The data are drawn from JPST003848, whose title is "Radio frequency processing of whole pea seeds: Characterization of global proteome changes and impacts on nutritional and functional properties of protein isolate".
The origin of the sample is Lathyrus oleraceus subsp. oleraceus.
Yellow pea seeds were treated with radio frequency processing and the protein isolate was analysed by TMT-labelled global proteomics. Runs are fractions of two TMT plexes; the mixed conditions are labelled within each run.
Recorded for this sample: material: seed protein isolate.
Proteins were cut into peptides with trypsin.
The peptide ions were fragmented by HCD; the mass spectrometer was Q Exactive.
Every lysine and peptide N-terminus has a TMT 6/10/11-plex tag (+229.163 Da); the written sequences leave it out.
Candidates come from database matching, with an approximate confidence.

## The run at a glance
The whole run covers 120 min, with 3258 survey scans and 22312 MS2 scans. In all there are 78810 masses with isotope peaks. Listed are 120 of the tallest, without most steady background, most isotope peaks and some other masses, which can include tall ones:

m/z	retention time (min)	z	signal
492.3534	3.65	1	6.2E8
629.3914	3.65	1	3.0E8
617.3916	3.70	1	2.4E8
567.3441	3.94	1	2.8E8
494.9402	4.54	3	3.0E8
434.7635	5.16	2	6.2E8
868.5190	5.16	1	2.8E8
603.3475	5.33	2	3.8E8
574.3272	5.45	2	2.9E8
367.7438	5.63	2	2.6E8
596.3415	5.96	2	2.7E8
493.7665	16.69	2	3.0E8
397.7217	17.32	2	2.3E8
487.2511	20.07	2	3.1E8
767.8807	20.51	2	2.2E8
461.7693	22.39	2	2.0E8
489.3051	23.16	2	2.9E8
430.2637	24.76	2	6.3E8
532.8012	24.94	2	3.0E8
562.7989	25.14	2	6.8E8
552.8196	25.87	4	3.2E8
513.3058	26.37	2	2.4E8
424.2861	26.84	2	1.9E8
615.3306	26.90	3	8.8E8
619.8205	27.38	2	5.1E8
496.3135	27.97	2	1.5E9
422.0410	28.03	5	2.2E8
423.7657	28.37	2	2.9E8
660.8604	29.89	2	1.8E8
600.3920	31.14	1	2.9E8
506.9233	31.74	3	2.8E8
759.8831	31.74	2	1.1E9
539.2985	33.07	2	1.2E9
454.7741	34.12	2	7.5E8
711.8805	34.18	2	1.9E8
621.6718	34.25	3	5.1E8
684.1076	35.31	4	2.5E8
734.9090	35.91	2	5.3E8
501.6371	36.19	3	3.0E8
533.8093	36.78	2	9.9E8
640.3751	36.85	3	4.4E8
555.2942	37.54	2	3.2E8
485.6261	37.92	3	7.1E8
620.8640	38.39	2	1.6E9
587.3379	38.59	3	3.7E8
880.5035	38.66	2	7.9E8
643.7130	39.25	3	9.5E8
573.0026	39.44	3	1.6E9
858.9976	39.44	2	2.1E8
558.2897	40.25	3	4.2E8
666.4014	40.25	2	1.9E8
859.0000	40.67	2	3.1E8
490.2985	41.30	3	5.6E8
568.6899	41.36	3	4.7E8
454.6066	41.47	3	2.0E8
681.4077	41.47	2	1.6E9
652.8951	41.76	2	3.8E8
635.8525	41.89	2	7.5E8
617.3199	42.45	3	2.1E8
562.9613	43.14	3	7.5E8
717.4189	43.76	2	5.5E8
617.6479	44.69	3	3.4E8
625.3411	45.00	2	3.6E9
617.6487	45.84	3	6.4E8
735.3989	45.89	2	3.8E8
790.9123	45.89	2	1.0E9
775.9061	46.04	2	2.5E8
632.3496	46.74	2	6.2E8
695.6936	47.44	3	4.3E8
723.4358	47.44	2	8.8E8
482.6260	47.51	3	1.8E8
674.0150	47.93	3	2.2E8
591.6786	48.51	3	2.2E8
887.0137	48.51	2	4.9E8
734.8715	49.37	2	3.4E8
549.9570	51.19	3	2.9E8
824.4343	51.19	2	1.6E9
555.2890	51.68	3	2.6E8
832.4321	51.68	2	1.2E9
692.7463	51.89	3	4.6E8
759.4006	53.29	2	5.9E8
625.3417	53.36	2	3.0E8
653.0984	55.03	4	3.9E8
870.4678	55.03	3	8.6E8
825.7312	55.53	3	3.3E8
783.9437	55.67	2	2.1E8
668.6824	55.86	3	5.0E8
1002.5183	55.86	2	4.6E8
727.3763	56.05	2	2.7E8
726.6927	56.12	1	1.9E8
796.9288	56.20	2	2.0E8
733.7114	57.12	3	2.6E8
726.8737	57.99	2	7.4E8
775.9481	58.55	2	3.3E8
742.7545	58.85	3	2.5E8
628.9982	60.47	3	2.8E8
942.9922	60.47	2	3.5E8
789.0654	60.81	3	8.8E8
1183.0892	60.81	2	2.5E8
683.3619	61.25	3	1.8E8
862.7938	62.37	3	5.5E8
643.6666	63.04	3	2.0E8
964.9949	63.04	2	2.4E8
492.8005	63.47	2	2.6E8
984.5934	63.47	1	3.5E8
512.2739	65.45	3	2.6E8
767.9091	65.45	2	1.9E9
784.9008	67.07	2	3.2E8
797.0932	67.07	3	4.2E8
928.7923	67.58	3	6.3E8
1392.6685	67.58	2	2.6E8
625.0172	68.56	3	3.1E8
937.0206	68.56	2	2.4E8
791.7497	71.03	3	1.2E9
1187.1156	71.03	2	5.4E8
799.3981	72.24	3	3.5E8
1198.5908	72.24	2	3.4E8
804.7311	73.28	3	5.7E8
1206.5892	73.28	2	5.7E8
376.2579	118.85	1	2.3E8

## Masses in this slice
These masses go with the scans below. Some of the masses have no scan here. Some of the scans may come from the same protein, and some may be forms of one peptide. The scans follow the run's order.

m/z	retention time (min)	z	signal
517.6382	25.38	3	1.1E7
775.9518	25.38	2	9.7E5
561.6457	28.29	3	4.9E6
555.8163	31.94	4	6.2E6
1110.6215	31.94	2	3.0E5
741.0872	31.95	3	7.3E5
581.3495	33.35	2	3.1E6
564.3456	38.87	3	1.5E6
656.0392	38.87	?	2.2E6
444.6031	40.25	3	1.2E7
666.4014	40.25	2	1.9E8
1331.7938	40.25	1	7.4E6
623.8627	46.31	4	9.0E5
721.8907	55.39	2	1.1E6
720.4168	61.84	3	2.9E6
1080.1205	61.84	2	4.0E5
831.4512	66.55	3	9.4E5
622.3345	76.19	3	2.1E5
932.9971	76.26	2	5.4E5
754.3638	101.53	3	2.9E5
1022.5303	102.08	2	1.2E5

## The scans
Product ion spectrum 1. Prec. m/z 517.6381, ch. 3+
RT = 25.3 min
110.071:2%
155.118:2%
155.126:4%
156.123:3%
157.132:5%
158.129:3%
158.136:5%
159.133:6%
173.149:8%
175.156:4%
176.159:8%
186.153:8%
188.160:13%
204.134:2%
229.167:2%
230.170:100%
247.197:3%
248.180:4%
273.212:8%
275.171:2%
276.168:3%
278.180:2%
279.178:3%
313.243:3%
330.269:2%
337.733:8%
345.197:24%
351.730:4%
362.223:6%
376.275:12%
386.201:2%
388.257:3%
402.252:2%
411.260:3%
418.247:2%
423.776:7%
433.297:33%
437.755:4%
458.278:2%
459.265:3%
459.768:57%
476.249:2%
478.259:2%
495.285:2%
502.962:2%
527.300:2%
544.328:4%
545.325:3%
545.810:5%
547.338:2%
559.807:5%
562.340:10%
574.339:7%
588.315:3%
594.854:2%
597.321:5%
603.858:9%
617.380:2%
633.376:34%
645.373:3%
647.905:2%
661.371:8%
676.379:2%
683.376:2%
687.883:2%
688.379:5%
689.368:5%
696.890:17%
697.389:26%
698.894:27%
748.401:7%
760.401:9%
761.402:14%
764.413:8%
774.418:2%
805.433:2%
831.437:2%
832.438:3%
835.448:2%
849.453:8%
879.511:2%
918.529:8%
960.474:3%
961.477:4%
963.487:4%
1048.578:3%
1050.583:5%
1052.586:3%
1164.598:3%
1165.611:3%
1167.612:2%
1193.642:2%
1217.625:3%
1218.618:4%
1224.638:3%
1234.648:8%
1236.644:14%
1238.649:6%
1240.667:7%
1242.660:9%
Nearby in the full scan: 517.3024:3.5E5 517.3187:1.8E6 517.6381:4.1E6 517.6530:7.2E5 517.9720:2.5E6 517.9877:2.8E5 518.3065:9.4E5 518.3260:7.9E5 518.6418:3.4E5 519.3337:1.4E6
Putative IDs:
  DKTDAEGK - high, 99%
Interpreted peaks: 230.170 tag ion, 345.197 b(1), 351.730 b(2)++, 376.275 y(1), 402.252 b(3)++, 433.297 y(2), 459.768 b(4)++, 495.285 b(5)++, 544.328 y(3)-H2O, 559.807 b(6)++, 562.340 y(3), 574.339 internal-KTD, 588.315 b(7)++, 594.854 y(7)-H2O++, 603.858 y(7)++, 633.376 y(4), 645.373 internal-KTDA, 748.401 y(5), 831.437 y(6)-H2O, 849.453 y(6), 918.529 b(4)

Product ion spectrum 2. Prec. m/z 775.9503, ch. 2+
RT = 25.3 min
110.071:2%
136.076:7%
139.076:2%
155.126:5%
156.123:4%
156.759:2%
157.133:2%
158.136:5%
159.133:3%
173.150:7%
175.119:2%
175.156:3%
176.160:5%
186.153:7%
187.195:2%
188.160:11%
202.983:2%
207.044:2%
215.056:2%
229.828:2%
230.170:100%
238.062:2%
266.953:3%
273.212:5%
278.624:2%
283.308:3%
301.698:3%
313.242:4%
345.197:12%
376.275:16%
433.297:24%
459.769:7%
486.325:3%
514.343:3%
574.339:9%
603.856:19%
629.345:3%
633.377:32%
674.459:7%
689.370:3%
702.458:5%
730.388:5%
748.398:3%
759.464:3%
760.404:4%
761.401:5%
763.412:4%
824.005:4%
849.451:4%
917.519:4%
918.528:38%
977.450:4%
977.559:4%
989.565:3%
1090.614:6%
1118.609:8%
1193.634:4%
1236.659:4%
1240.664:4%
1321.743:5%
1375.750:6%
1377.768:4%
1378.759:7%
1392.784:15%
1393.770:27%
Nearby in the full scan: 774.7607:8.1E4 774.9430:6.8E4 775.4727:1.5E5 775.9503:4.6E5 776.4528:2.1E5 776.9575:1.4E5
The same neutral mass as scan 1, at another charge and at about the same time. The peaks in common include scan 1's b(4), b(4)++, y(1), y(2), y(4), y(5), y(6) and y(7)++.
Putative IDs:
  DKTDAEGK - fairly high, 90%
Interpreted peaks: 230.170 tag ion, 345.197 b(1), 376.275 y(1), 433.297 y(2), 459.769 b(4)++, 574.339 internal-KTD, 603.856 y(7)++, 633.377 y(4), 674.459 a(2), 702.458 b(2), 730.388 y(5)-H2O, 748.398 y(5), 849.451 y(6), 918.528 b(4), 989.565 b(5), 1090.614 a(6), 1118.609 b(6)

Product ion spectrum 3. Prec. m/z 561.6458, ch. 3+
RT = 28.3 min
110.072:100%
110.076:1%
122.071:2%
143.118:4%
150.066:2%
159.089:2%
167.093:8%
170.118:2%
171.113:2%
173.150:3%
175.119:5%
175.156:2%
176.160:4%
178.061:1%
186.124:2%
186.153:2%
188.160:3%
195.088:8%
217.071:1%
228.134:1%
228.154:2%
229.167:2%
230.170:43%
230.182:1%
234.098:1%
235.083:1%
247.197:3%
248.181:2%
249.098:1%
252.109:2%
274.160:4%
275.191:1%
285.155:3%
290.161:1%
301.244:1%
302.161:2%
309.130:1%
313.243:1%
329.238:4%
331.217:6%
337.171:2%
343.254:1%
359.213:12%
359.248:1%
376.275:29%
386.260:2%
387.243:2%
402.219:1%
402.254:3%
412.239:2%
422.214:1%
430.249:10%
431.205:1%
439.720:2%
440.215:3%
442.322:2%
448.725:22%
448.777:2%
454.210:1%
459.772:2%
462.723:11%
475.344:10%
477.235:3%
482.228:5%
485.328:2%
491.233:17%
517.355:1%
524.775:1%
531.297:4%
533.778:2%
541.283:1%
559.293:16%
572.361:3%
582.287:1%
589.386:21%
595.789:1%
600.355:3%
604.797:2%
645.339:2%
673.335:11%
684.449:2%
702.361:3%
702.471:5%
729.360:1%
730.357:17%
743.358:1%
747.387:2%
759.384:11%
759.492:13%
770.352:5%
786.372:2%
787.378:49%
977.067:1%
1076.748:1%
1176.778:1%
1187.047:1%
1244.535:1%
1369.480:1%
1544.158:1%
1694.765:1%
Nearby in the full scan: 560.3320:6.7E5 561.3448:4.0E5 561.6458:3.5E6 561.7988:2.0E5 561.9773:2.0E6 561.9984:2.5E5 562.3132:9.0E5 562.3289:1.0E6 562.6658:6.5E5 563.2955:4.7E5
Putative IDs:
  EAENGGHGINVK - high, 99%
Interpreted peaks: 110.072 immonium H, 143.118 internal-GI-CO, 167.093 internal-GH-CO, 171.113 internal-GI, 195.088 internal-GH, 228.134 internal-IN, 230.170 tag ion, 252.109 internal-GGH, 285.155 internal-GIN, 309.130 internal-GGHG, 331.217 a(1), 359.213 b(1), 359.248 y(1)-NH3, 376.275 y(1), 402.254 a(2), 412.239 b(2)-H2O, 422.214 internal-HGIN, 430.249 b(2), 448.777 y(6)++, 454.210 b(7)-NH3++, 462.723 b(7)++, 475.344 y(2), 482.228 b(8)-H2O++, 491.233 b(8)++, 531.297 a(3), 541.283 b(3)-H2O, 559.293 b(3), 572.361 y(3)-NH3, 589.386 y(3), 595.789 b(10)-H2O++, 604.797 b(10)++, 645.339 a(4), 673.335 b(4), 702.361 a(5), 702.471 y(4), 730.357 b(5), 759.384 a(6), 759.492 y(5), 770.352 b(6)-NH3, 787.378 b(6)

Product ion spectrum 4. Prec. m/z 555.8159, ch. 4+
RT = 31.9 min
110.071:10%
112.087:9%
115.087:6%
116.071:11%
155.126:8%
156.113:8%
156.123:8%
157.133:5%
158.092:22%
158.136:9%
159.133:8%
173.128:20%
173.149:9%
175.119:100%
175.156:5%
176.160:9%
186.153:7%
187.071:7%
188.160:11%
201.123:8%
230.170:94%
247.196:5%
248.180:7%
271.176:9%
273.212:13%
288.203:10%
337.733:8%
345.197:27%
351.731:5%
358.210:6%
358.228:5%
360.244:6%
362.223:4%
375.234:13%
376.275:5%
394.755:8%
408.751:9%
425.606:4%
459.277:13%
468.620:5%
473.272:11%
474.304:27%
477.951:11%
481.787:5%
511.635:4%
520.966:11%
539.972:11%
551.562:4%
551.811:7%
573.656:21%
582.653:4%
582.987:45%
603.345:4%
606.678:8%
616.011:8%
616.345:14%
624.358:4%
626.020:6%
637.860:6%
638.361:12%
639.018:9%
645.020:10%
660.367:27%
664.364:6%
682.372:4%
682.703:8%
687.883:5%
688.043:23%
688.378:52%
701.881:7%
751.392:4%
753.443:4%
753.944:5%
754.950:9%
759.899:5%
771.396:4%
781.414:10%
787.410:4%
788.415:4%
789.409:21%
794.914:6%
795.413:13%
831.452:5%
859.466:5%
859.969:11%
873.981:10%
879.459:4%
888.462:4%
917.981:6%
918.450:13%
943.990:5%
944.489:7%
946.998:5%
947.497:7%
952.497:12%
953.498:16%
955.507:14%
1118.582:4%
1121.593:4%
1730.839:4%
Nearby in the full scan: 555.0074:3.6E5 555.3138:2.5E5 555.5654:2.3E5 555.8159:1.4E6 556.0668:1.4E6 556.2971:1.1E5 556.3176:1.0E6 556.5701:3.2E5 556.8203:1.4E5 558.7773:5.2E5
Putative IDs:
  DKNEKEEGEVSIR - high, 99%
Interpreted peaks: 112.087 immonium R-NH3, 158.092 y(1)-NH3, 173.128 internal-SI-CO, 175.119 y(1), 187.071 internal-EG, 201.123 internal-SI, 230.170 tag ion, 271.176 y(2)-NH3, 288.203 y(2), 345.197 b(1), 351.731 b(2)++, 358.210 y(3)-NH3, 375.234 y(3), 408.751 b(3)++, 473.272 b(4)++, 474.304 y(4), 477.951 b(6)+++, 520.966 b(7)+++, 539.972 b(8)+++, 551.562 p-NH3++++, 551.811 p-NH3++++ isotope, 582.987 b(9)+++, 603.345 y(5), 616.011 b(10)+++, 616.345 b(10)+++ isotope, 626.020 y(12)+++, 638.361 y(9)++, 645.020 b(11)+++, 660.367 y(6), 751.392 y(11)-NH3++, 759.899 y(11)++, 771.396 y(7)-H2O, 789.409 y(7), 873.981 b(9)++, 918.450 y(8)

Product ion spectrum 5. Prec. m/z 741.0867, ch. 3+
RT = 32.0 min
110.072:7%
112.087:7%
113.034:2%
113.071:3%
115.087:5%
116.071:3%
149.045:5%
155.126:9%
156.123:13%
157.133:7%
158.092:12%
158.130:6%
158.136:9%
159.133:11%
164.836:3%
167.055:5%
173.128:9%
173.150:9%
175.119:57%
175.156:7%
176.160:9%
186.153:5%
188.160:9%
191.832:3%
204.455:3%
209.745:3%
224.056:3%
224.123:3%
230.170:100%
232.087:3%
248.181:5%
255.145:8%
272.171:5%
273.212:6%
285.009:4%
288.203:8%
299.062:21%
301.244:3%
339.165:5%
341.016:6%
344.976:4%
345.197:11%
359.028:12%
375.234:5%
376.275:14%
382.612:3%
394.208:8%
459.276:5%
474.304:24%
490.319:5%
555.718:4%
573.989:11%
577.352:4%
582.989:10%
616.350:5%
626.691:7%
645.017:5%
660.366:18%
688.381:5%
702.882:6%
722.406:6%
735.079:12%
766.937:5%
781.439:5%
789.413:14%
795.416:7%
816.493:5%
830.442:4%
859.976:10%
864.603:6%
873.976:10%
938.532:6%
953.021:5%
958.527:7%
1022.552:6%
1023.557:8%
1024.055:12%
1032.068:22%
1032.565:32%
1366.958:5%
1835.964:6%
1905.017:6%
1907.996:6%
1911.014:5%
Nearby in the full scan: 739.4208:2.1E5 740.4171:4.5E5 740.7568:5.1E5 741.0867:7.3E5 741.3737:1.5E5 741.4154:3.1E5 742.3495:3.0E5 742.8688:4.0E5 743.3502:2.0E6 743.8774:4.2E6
Putative IDs:
  DKNEKEEGEVSIR with an M+1 precursor - high, 99%
Interpreted peaks: 112.087 immonium R-NH3, 158.092 y(1)-NH3, 175.119 y(1), 230.170 tag ion, 288.203 y(2), 345.197 b(1), 375.234 y(3), 474.304 y(4), 616.350 internal-EKE, 660.366 y(6), 702.882 y(10)++, 735.079 p-NH3+++, 789.413 y(7), 816.493 b(3), 873.976 b(9)++, 938.532 y(12)++

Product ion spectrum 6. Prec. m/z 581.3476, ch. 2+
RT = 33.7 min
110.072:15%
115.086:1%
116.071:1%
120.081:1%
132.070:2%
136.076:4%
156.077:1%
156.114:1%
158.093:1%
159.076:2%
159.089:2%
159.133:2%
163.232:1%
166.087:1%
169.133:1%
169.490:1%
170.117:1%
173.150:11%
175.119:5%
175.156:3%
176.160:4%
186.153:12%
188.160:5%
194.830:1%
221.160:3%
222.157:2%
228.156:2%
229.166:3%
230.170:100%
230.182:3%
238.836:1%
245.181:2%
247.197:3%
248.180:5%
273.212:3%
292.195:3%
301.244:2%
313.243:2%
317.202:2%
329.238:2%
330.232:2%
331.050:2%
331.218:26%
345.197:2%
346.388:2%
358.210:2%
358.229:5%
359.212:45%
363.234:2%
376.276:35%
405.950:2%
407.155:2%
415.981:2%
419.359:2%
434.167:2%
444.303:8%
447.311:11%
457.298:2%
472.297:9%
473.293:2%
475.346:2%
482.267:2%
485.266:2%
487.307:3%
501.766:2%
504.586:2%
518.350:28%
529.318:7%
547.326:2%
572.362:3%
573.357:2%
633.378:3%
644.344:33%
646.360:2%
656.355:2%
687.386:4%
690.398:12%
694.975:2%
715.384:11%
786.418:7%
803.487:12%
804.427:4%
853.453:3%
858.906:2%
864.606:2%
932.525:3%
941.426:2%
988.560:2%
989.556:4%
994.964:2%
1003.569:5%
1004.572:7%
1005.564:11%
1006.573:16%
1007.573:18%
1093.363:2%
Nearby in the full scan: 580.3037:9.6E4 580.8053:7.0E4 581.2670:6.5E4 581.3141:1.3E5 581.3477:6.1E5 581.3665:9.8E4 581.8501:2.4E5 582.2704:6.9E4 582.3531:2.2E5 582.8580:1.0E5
Putative IDs:
  EGIDAAK - low, 55%
  EIGDAAK - low, 40%
The order of two neighbouring residues is in doubt.
Interpreted peaks for the leading candidate: 230.170 tag ion, 331.218 a(1), 359.212 b(1), 376.276 y(1), 447.311 y(2), 518.350 y(3), 529.318 b(3), 633.378 y(4), 644.344 b(4), 687.386 a(5), 715.384 b(5), 786.418 b(6), 803.487 y(6)

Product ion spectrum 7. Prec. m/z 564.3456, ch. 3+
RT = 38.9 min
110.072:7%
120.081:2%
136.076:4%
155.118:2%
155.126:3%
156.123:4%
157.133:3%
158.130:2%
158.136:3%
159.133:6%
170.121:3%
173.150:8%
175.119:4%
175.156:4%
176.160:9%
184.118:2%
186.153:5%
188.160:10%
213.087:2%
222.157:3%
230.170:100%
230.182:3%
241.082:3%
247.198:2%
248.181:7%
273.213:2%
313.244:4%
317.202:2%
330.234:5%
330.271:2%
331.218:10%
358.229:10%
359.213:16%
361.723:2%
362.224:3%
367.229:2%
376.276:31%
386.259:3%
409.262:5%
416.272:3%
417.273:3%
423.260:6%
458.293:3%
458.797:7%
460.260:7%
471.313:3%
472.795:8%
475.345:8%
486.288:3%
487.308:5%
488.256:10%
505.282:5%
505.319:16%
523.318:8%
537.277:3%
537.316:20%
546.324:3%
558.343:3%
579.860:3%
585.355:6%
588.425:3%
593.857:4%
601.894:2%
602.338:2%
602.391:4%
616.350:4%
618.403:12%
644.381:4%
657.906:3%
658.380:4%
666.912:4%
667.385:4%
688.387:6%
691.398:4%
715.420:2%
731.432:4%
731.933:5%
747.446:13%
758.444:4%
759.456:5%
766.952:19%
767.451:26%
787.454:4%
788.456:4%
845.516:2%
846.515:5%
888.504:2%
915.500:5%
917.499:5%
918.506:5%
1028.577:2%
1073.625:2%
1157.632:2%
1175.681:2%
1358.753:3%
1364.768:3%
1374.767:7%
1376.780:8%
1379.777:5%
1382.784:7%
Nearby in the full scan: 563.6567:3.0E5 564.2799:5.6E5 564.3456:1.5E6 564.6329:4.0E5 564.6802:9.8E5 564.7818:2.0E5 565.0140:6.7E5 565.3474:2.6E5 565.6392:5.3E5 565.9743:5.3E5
Putative IDs:
  EEKVEIEK - high, 99%
Interpreted peaks: 230.170 tag ion, 331.218 a(1), 359.213 b(1), 376.276 y(1), 423.260 b(3)++, 460.260 a(2), 472.795 b(4)++, 487.308 y(2)-H2O, 488.256 b(2), 505.319 y(2), 537.316 b(5)++, 558.343 p-H2O+++, 593.857 b(6)++, 602.391 y(6)++, 618.403 y(3), 657.906 y(7)-H2O++, 658.380 b(7)++, 666.912 y(7)++, 715.420 internal-EKVE, 747.446 y(4), 845.516 b(3), 846.515 y(5), 1073.625 b(5)

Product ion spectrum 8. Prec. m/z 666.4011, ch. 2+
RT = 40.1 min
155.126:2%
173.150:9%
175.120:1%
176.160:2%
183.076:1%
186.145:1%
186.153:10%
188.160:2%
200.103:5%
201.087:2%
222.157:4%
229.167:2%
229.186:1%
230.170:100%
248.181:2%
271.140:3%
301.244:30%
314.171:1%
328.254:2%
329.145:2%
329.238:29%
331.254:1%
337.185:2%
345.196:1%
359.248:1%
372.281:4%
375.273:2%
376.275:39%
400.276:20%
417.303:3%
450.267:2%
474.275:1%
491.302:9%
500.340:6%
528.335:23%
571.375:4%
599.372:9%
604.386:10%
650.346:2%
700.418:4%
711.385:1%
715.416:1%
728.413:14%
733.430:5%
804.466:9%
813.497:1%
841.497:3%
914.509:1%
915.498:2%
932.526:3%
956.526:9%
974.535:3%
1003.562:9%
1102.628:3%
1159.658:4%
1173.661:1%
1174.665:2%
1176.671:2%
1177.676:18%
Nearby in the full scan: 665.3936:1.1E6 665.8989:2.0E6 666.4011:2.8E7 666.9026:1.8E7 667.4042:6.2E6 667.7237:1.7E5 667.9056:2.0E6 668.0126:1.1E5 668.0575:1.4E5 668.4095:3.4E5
Putative IDs:
  VAQAELDK - high, 99%
Interpreted peaks: 183.076 internal-AE-H2O, 200.103 internal-AQ, 201.087 internal-AE, 230.170 tag ion, 271.140 internal-AQA, 301.244 a(1), 314.171 internal-AEL, 329.145 internal-QAE, 329.238 b(1), 359.248 y(1)-NH3, 372.281 a(2), 376.275 y(1), 400.276 b(2), 474.275 y(2)-NH3, 491.302 y(2), 500.340 a(3), 528.335 b(3), 571.375 a(4), 599.372 b(4), 604.386 y(3), 700.418 a(5), 711.385 b(5)-NH3, 715.416 y(4)-H2O, 728.413 b(5), 733.430 y(4), 804.466 y(5), 813.497 a(6), 841.497 b(6), 914.509 y(6)-H2O, 915.498 y(6)-NH3, 932.526 y(6), 956.526 b(7), 1003.562 y(7)

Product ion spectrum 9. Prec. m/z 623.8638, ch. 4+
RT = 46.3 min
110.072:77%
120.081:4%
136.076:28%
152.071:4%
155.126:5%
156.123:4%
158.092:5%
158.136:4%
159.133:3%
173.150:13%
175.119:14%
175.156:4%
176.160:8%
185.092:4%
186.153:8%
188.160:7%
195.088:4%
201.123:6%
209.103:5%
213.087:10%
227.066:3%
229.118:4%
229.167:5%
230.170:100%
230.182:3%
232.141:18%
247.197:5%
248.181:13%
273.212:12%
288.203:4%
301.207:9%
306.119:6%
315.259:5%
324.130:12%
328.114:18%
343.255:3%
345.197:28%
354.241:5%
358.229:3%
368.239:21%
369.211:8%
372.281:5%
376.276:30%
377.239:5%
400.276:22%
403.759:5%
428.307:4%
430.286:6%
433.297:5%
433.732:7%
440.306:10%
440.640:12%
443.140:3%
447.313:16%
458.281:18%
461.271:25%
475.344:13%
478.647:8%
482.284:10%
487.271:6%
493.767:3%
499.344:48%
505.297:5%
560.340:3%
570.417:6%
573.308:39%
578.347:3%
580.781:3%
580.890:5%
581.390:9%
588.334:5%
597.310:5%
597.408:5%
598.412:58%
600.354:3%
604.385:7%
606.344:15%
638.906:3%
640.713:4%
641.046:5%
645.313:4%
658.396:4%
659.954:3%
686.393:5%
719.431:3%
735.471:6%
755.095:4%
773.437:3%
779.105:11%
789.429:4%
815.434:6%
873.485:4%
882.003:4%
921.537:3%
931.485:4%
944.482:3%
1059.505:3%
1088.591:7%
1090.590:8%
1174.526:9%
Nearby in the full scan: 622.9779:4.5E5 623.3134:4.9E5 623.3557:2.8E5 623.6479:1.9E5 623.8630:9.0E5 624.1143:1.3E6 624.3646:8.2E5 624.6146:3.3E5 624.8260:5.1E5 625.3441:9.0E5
Putative IDs:
  DIDIEEDDKKEVK - high, 99%
Interpreted peaks: 230.170 tag ion, 345.197 b(1), 376.276 y(1), 430.286 a(2), 440.306 y(5)+++, 440.640 y(5)+++ isotope, 458.281 b(2), 475.344 y(2), 478.647 y(6)+++, 573.308 b(3), 604.385 y(3), 640.713 y(10)+++, 641.046 y(10)+++ isotope, 658.396 a(4), 659.954 y(5)++, 686.393 b(4), 815.434 b(5), 944.482 b(6), 1059.505 b(7), 1174.526 b(8)

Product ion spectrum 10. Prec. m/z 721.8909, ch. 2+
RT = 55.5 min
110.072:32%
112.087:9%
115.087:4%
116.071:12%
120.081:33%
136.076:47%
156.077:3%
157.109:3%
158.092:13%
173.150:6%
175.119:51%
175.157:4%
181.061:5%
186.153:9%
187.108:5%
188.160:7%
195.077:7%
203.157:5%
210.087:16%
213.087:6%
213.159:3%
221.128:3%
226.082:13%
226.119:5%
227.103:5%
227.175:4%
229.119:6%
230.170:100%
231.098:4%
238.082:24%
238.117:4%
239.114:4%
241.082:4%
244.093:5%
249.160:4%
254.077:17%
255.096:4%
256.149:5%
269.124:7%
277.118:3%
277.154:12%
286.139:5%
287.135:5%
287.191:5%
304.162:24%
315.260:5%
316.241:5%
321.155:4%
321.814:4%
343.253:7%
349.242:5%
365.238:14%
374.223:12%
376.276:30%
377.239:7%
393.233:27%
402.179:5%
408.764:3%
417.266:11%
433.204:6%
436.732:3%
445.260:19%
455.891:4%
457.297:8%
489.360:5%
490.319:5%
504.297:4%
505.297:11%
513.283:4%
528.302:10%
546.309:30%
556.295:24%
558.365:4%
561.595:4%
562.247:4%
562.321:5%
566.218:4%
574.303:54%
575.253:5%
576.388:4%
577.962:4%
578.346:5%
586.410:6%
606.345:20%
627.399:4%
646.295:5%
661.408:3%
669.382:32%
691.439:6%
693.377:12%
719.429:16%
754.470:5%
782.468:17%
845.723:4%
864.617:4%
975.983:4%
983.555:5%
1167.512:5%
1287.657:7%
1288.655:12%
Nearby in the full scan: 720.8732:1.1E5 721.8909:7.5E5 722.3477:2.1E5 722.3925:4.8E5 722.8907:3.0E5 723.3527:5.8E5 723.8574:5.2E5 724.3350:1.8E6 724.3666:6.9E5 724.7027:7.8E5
Putative IDs:
  YYLIVEEER - fairly high, 95%
Interpreted peaks: 112.087 immonium R-NH3, 136.076 immonium Y, 157.109 y(1)-H2O, 158.092 y(1)-NH3, 175.119 y(1), 230.170 tag ion, 287.135 y(2)-NH3, 304.162 y(2), 365.238 a(1), 393.233 b(1), 433.204 y(3), 528.302 a(2), 556.295 b(2), 562.247 y(4), 669.382 b(3), 754.470 a(4), 782.468 b(4)

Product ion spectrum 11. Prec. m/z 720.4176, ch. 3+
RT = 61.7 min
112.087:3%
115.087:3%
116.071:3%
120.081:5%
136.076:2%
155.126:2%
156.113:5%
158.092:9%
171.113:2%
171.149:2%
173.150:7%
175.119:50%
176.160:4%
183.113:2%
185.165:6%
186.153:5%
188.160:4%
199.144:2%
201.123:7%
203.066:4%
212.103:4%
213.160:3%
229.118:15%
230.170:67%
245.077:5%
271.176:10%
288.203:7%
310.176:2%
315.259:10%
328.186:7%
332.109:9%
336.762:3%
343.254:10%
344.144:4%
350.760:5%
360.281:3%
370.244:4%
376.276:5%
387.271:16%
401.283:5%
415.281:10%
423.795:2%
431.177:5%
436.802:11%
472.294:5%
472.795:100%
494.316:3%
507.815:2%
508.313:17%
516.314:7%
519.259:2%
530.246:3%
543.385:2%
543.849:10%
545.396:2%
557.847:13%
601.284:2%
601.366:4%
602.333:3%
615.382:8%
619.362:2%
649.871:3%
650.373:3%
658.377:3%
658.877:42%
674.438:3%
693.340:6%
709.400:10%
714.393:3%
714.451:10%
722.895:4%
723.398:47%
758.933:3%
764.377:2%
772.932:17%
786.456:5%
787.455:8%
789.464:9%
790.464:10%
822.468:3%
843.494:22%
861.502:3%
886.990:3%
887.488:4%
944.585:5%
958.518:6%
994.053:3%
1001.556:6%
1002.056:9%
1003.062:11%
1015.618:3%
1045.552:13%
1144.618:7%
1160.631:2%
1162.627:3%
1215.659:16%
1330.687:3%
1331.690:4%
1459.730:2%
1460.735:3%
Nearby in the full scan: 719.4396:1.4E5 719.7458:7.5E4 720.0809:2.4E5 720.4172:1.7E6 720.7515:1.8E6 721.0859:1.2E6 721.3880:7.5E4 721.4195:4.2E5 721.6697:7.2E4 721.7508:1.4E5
Putative IDs:
  LKEDAVSDEVVEVIR - high, 99%
Interpreted peaks: 112.087 immonium R-NH3, 158.092 y(1)-NH3, 171.113 internal-AV, 171.149 internal-VV-CO, 175.119 y(1), 185.165 internal-VI-CO, 199.144 internal-VV, 201.123 internal-EV-CO, 203.066 internal-SD, 213.160 internal-VI, 229.118 internal-EV, 230.170 tag ion, 245.077 internal-ED, 271.176 y(2)-NH3, 288.203 y(2), 310.176 internal-EVV-H2O, 315.259 a(1), 328.186 internal-EVV, 332.109 internal-SDE, 343.254 b(1), 344.144 internal-DEV, 350.760 b(2)++, 370.244 y(3)-NH3, 387.271 y(3), 415.281 b(3)++, 431.177 internal-VSDE, 472.795 b(4)++, 508.313 b(5)++, 516.314 y(4), 557.847 b(6)++, 601.366 b(7)++, 602.333 internal-KED, 615.382 y(5), 649.871 b(8)-H2O++, 650.373 b(8)-H2O++ isotope, 658.877 b(8)++, 714.393 b(9)-H2O++, 714.451 y(6), 723.398 b(9)++, 772.932 b(10)++, 822.468 b(11)++, 843.494 y(7), 886.990 b(12)++, 887.488 b(12)++ isotope, 944.585 b(4), 958.518 y(8), 1015.618 b(5), 1045.552 y(9), 1144.618 y(10), 1215.659 y(11), 1330.687 y(12), 1331.690 y(12) isotope, 1459.730 y(13), 1460.735 y(13) isotope

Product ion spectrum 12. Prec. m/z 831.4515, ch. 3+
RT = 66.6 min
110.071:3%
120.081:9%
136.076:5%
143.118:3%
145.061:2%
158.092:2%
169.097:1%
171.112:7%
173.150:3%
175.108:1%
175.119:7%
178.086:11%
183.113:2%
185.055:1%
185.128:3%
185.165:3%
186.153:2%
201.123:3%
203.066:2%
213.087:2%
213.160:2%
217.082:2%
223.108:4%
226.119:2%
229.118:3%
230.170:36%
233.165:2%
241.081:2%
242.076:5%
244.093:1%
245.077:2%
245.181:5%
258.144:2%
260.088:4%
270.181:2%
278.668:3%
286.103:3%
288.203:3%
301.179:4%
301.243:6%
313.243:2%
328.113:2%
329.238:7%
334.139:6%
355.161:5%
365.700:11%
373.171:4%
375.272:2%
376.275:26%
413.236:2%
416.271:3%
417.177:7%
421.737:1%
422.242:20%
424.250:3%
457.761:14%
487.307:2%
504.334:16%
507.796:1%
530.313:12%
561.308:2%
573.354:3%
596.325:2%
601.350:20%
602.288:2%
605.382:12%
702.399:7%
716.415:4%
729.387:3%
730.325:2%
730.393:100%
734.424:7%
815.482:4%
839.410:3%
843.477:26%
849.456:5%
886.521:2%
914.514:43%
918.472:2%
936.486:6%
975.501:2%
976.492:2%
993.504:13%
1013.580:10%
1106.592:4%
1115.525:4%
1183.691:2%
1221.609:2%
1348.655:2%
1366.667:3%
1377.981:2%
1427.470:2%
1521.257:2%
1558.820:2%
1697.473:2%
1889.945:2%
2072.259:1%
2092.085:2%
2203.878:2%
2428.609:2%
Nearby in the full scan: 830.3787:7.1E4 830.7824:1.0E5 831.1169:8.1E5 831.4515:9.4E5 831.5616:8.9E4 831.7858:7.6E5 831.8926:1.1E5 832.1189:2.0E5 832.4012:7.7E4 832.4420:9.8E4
Putative IDs:
  VSNAEIAVLGSDLGSDETQK with an M+1 precursor - high, 99%
Interpreted peaks: 143.118 internal-AV-CO, 145.061 internal-GS, 171.112 internal-AV, 185.055 internal-SD-H2O, 185.128 internal-IA, 185.165 internal-VL-CO, 201.123 internal-DL-CO, 203.066 internal-SD, 213.160 internal-VL, 217.082 internal-DE-CO, 229.118 internal-DL, 230.170 tag ion, 242.076 internal-GSD-H2O, 245.077 internal-DE, 258.144 internal-LGS, 260.088 internal-GSD, 270.181 internal-VLG, 301.243 a(1), 329.238 b(1), 373.171 internal-LGSD, 376.275 y(1), 413.236 internal-EIAV, 416.271 b(2), 487.307 y(2)-NH3, 504.334 y(2), 530.313 b(3), 573.354 a(4), 601.350 b(4), 605.382 y(3), 702.399 a(5), 716.415 y(4)-H2O, 730.393 b(5), 734.424 y(4), 815.482 a(6), 843.477 b(6), 849.456 y(5), 886.521 a(7), 914.514 b(7), 918.472 y(6)-H2O, 936.486 y(6), 975.501 y(7)-H2O, 993.504 y(7), 1013.580 b(8), 1106.592 y(8), 1183.691 b(10), 1221.609 y(9)

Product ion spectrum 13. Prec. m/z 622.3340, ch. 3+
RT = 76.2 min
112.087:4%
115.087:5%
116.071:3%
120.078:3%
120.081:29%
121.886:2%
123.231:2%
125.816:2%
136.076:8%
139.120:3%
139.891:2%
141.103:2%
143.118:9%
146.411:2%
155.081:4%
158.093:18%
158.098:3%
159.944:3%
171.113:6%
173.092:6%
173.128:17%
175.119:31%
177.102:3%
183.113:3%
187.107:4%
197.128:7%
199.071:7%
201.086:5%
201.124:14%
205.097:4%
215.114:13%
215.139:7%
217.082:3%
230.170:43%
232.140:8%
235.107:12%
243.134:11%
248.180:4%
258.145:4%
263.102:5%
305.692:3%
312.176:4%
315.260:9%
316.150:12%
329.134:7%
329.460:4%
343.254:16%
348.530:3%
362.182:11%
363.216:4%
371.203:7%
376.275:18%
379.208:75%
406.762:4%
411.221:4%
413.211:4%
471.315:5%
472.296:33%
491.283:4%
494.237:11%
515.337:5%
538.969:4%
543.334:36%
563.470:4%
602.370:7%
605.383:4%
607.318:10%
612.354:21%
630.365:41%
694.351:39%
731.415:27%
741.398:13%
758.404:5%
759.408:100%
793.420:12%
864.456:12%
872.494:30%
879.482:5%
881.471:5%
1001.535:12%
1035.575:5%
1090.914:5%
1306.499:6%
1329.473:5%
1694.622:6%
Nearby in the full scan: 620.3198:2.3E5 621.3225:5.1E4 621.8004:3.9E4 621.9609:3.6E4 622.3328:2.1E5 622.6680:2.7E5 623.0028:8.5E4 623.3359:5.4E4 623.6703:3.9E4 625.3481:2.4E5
Putative IDs:
  LEASELEAVSLDFGR - high, 99%
Interpreted peaks: 112.087 immonium R-NH3, 120.081 immonium F, 143.118 internal-AV-CO, 158.093 y(1)-NH3, 171.113 internal-AV, 173.092 internal-EA-CO, 173.128 internal-SL-CO, 175.119 y(1), 177.102 internal-FG-CO, 183.113 internal-SL-H2O, 187.107 internal-VS, 199.071 internal-SE-H2O, 201.086 internal-EA, 201.124 internal-SL, 205.097 internal-FG, 215.114 y(2)-NH3, 215.139 internal-EL-CO, 217.082 internal-SE, 230.170 tag ion, 232.140 y(2), 235.107 internal-DF-CO, 243.134 internal-EL, 258.145 internal-AVS, 263.102 internal-DF, 315.260 a(1), 316.150 internal-SLD, 343.254 b(1), 362.182 y(3)-NH3, 379.208 y(3), 472.296 b(2), 494.237 y(4), 515.337 a(3), 543.334 b(3), 602.370 a(4), 607.318 y(5), 612.354 b(4)-H2O, 630.365 b(4), 694.351 y(6), 731.415 a(5), 741.398 b(5)-H2O, 759.408 b(5), 793.420 y(7), 864.456 y(8), 872.494 b(6), 1001.535 b(7)

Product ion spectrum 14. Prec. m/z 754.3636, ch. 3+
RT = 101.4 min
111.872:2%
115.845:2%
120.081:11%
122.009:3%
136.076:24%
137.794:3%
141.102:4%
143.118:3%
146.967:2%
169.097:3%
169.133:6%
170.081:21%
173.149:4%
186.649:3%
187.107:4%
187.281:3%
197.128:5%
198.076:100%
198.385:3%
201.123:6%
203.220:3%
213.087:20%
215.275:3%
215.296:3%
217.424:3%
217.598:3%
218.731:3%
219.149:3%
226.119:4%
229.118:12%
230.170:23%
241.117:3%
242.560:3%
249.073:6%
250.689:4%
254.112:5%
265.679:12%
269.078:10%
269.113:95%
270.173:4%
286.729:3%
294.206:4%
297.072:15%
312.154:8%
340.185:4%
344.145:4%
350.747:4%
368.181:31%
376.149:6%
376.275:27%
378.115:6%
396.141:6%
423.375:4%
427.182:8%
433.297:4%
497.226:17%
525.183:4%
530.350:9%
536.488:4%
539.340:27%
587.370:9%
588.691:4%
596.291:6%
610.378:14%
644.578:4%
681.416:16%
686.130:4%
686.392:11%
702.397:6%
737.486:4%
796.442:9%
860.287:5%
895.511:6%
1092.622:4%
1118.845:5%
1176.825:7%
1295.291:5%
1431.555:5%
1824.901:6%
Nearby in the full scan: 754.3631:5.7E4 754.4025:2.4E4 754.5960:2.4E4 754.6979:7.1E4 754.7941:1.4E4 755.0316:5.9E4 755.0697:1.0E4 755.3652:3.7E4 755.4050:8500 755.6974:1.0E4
Putative IDs: unidentified

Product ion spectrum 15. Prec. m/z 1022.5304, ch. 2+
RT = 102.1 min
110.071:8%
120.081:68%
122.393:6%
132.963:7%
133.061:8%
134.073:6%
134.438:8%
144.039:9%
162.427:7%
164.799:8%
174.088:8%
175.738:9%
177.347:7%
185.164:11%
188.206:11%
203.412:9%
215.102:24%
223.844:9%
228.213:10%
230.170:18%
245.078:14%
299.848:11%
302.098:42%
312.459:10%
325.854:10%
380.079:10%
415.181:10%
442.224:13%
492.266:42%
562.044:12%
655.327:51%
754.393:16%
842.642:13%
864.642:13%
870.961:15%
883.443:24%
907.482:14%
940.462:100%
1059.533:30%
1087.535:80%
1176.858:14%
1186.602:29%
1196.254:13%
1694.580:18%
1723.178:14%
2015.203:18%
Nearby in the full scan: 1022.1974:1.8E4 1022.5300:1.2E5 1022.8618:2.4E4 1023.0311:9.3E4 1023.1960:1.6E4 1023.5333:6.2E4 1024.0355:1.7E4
Putative IDs:
  FDYVEGFVIVDEGLVN - high, 99%
Interpreted peaks: 120.081 immonium F, 133.061 y(1), 215.102 y(2)-NH3, 230.170 tag ion, 245.078 internal-DE, 302.098 internal-DEG, 415.181 internal-DEGL, 492.266 b(2), 655.327 b(3), 754.393 b(4), 883.443 b(5), 940.462 b(6), 1059.533 a(7), 1087.535 b(7), 1186.602 b(8)

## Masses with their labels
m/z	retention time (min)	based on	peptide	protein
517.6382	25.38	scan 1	DKTDAEGK	Uncharacterized protein (A0A9D4XWD7)
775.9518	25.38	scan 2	DKTDAEGK	Uncharacterized protein (A0A9D4XWD7)
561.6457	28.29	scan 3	EAENGGHGINVK	Uncharacterized protein (A0A9D4XWD7)
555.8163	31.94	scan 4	DKNEKEEGEVSIR	Uncharacterized protein (A0A9D4XWD7)
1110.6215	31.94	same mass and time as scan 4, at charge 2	DKNEKEEGEVSIR	Uncharacterized protein (A0A9D4XWD7)
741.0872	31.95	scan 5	DKNEKEEGEVSIR with an M+1 precursor	Uncharacterized protein (A0A9D4XWD7)
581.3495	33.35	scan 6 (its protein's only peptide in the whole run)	EGIDAAK (uncertain)	Protein ETHYLENE INSENSITIVE 3 (A0A9D5B4F7), if the peptide is right (rests on one peptide)
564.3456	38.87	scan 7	EEKVEIEK	Uncharacterized protein (A0A9D4XWD7)
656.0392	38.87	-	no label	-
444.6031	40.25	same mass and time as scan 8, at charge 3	VAQAELDK	SCA
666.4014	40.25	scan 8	VAQAELDK	SCA
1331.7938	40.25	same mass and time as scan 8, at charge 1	VAQAELDK	SCA
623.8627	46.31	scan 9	DIDIEEDDKKEVK	Uncharacterized protein (A0A9D4XWD7)
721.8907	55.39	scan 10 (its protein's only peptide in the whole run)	YYLIVEEER	Eukaryotic translation initiation factor 3 subunit A (A0A9D4XU20) (rests on one peptide)
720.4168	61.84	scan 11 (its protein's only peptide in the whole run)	LKEDAVSDEVVEVIR	Stress-response A/B barrel domain-containing protein (A0A9D4X7K7) (rests on one peptide)
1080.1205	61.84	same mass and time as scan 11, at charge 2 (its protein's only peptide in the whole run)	LKEDAVSDEVVEVIR	Stress-response A/B barrel domain-containing protein (A0A9D4X7K7) (rests on one peptide)
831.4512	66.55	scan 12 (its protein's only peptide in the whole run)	VSNAEIAVLGSDLGSDETQK with an M+1 precursor	Dolichyl-diphosphooligosaccharide--protein glycosyltransferase subunit 2 (A0A9D5B1D2) (rests on one peptide)
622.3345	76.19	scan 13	LEASELEAVSLDFGR	cytokinin dehydrogenase (A0A9D5ACI4)
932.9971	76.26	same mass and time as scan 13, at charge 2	LEASELEAVSLDFGR	cytokinin dehydrogenase (A0A9D5ACI4)
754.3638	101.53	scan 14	no label	-
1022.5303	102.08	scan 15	FDYVEGFVIVDEGLVN	cytokinin dehydrogenase (A0A9D5ACI4)

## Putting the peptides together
- Scans 1, 2, 3, 4, 5, 7 and 9: 5 peptides of Uncharacterized protein (KIW84_032973, A0A9D4XWD7). These scans cover residues 19-26, 54-61, 136-161 and 216-227 of its 232 residues.
- Scans 13 and 15: 2 peptides of cytokinin dehydrogenase (KIW84_050497, A0A9D5ACI4). These scans cover residues 46-60 and 276-291 of its 531 residues.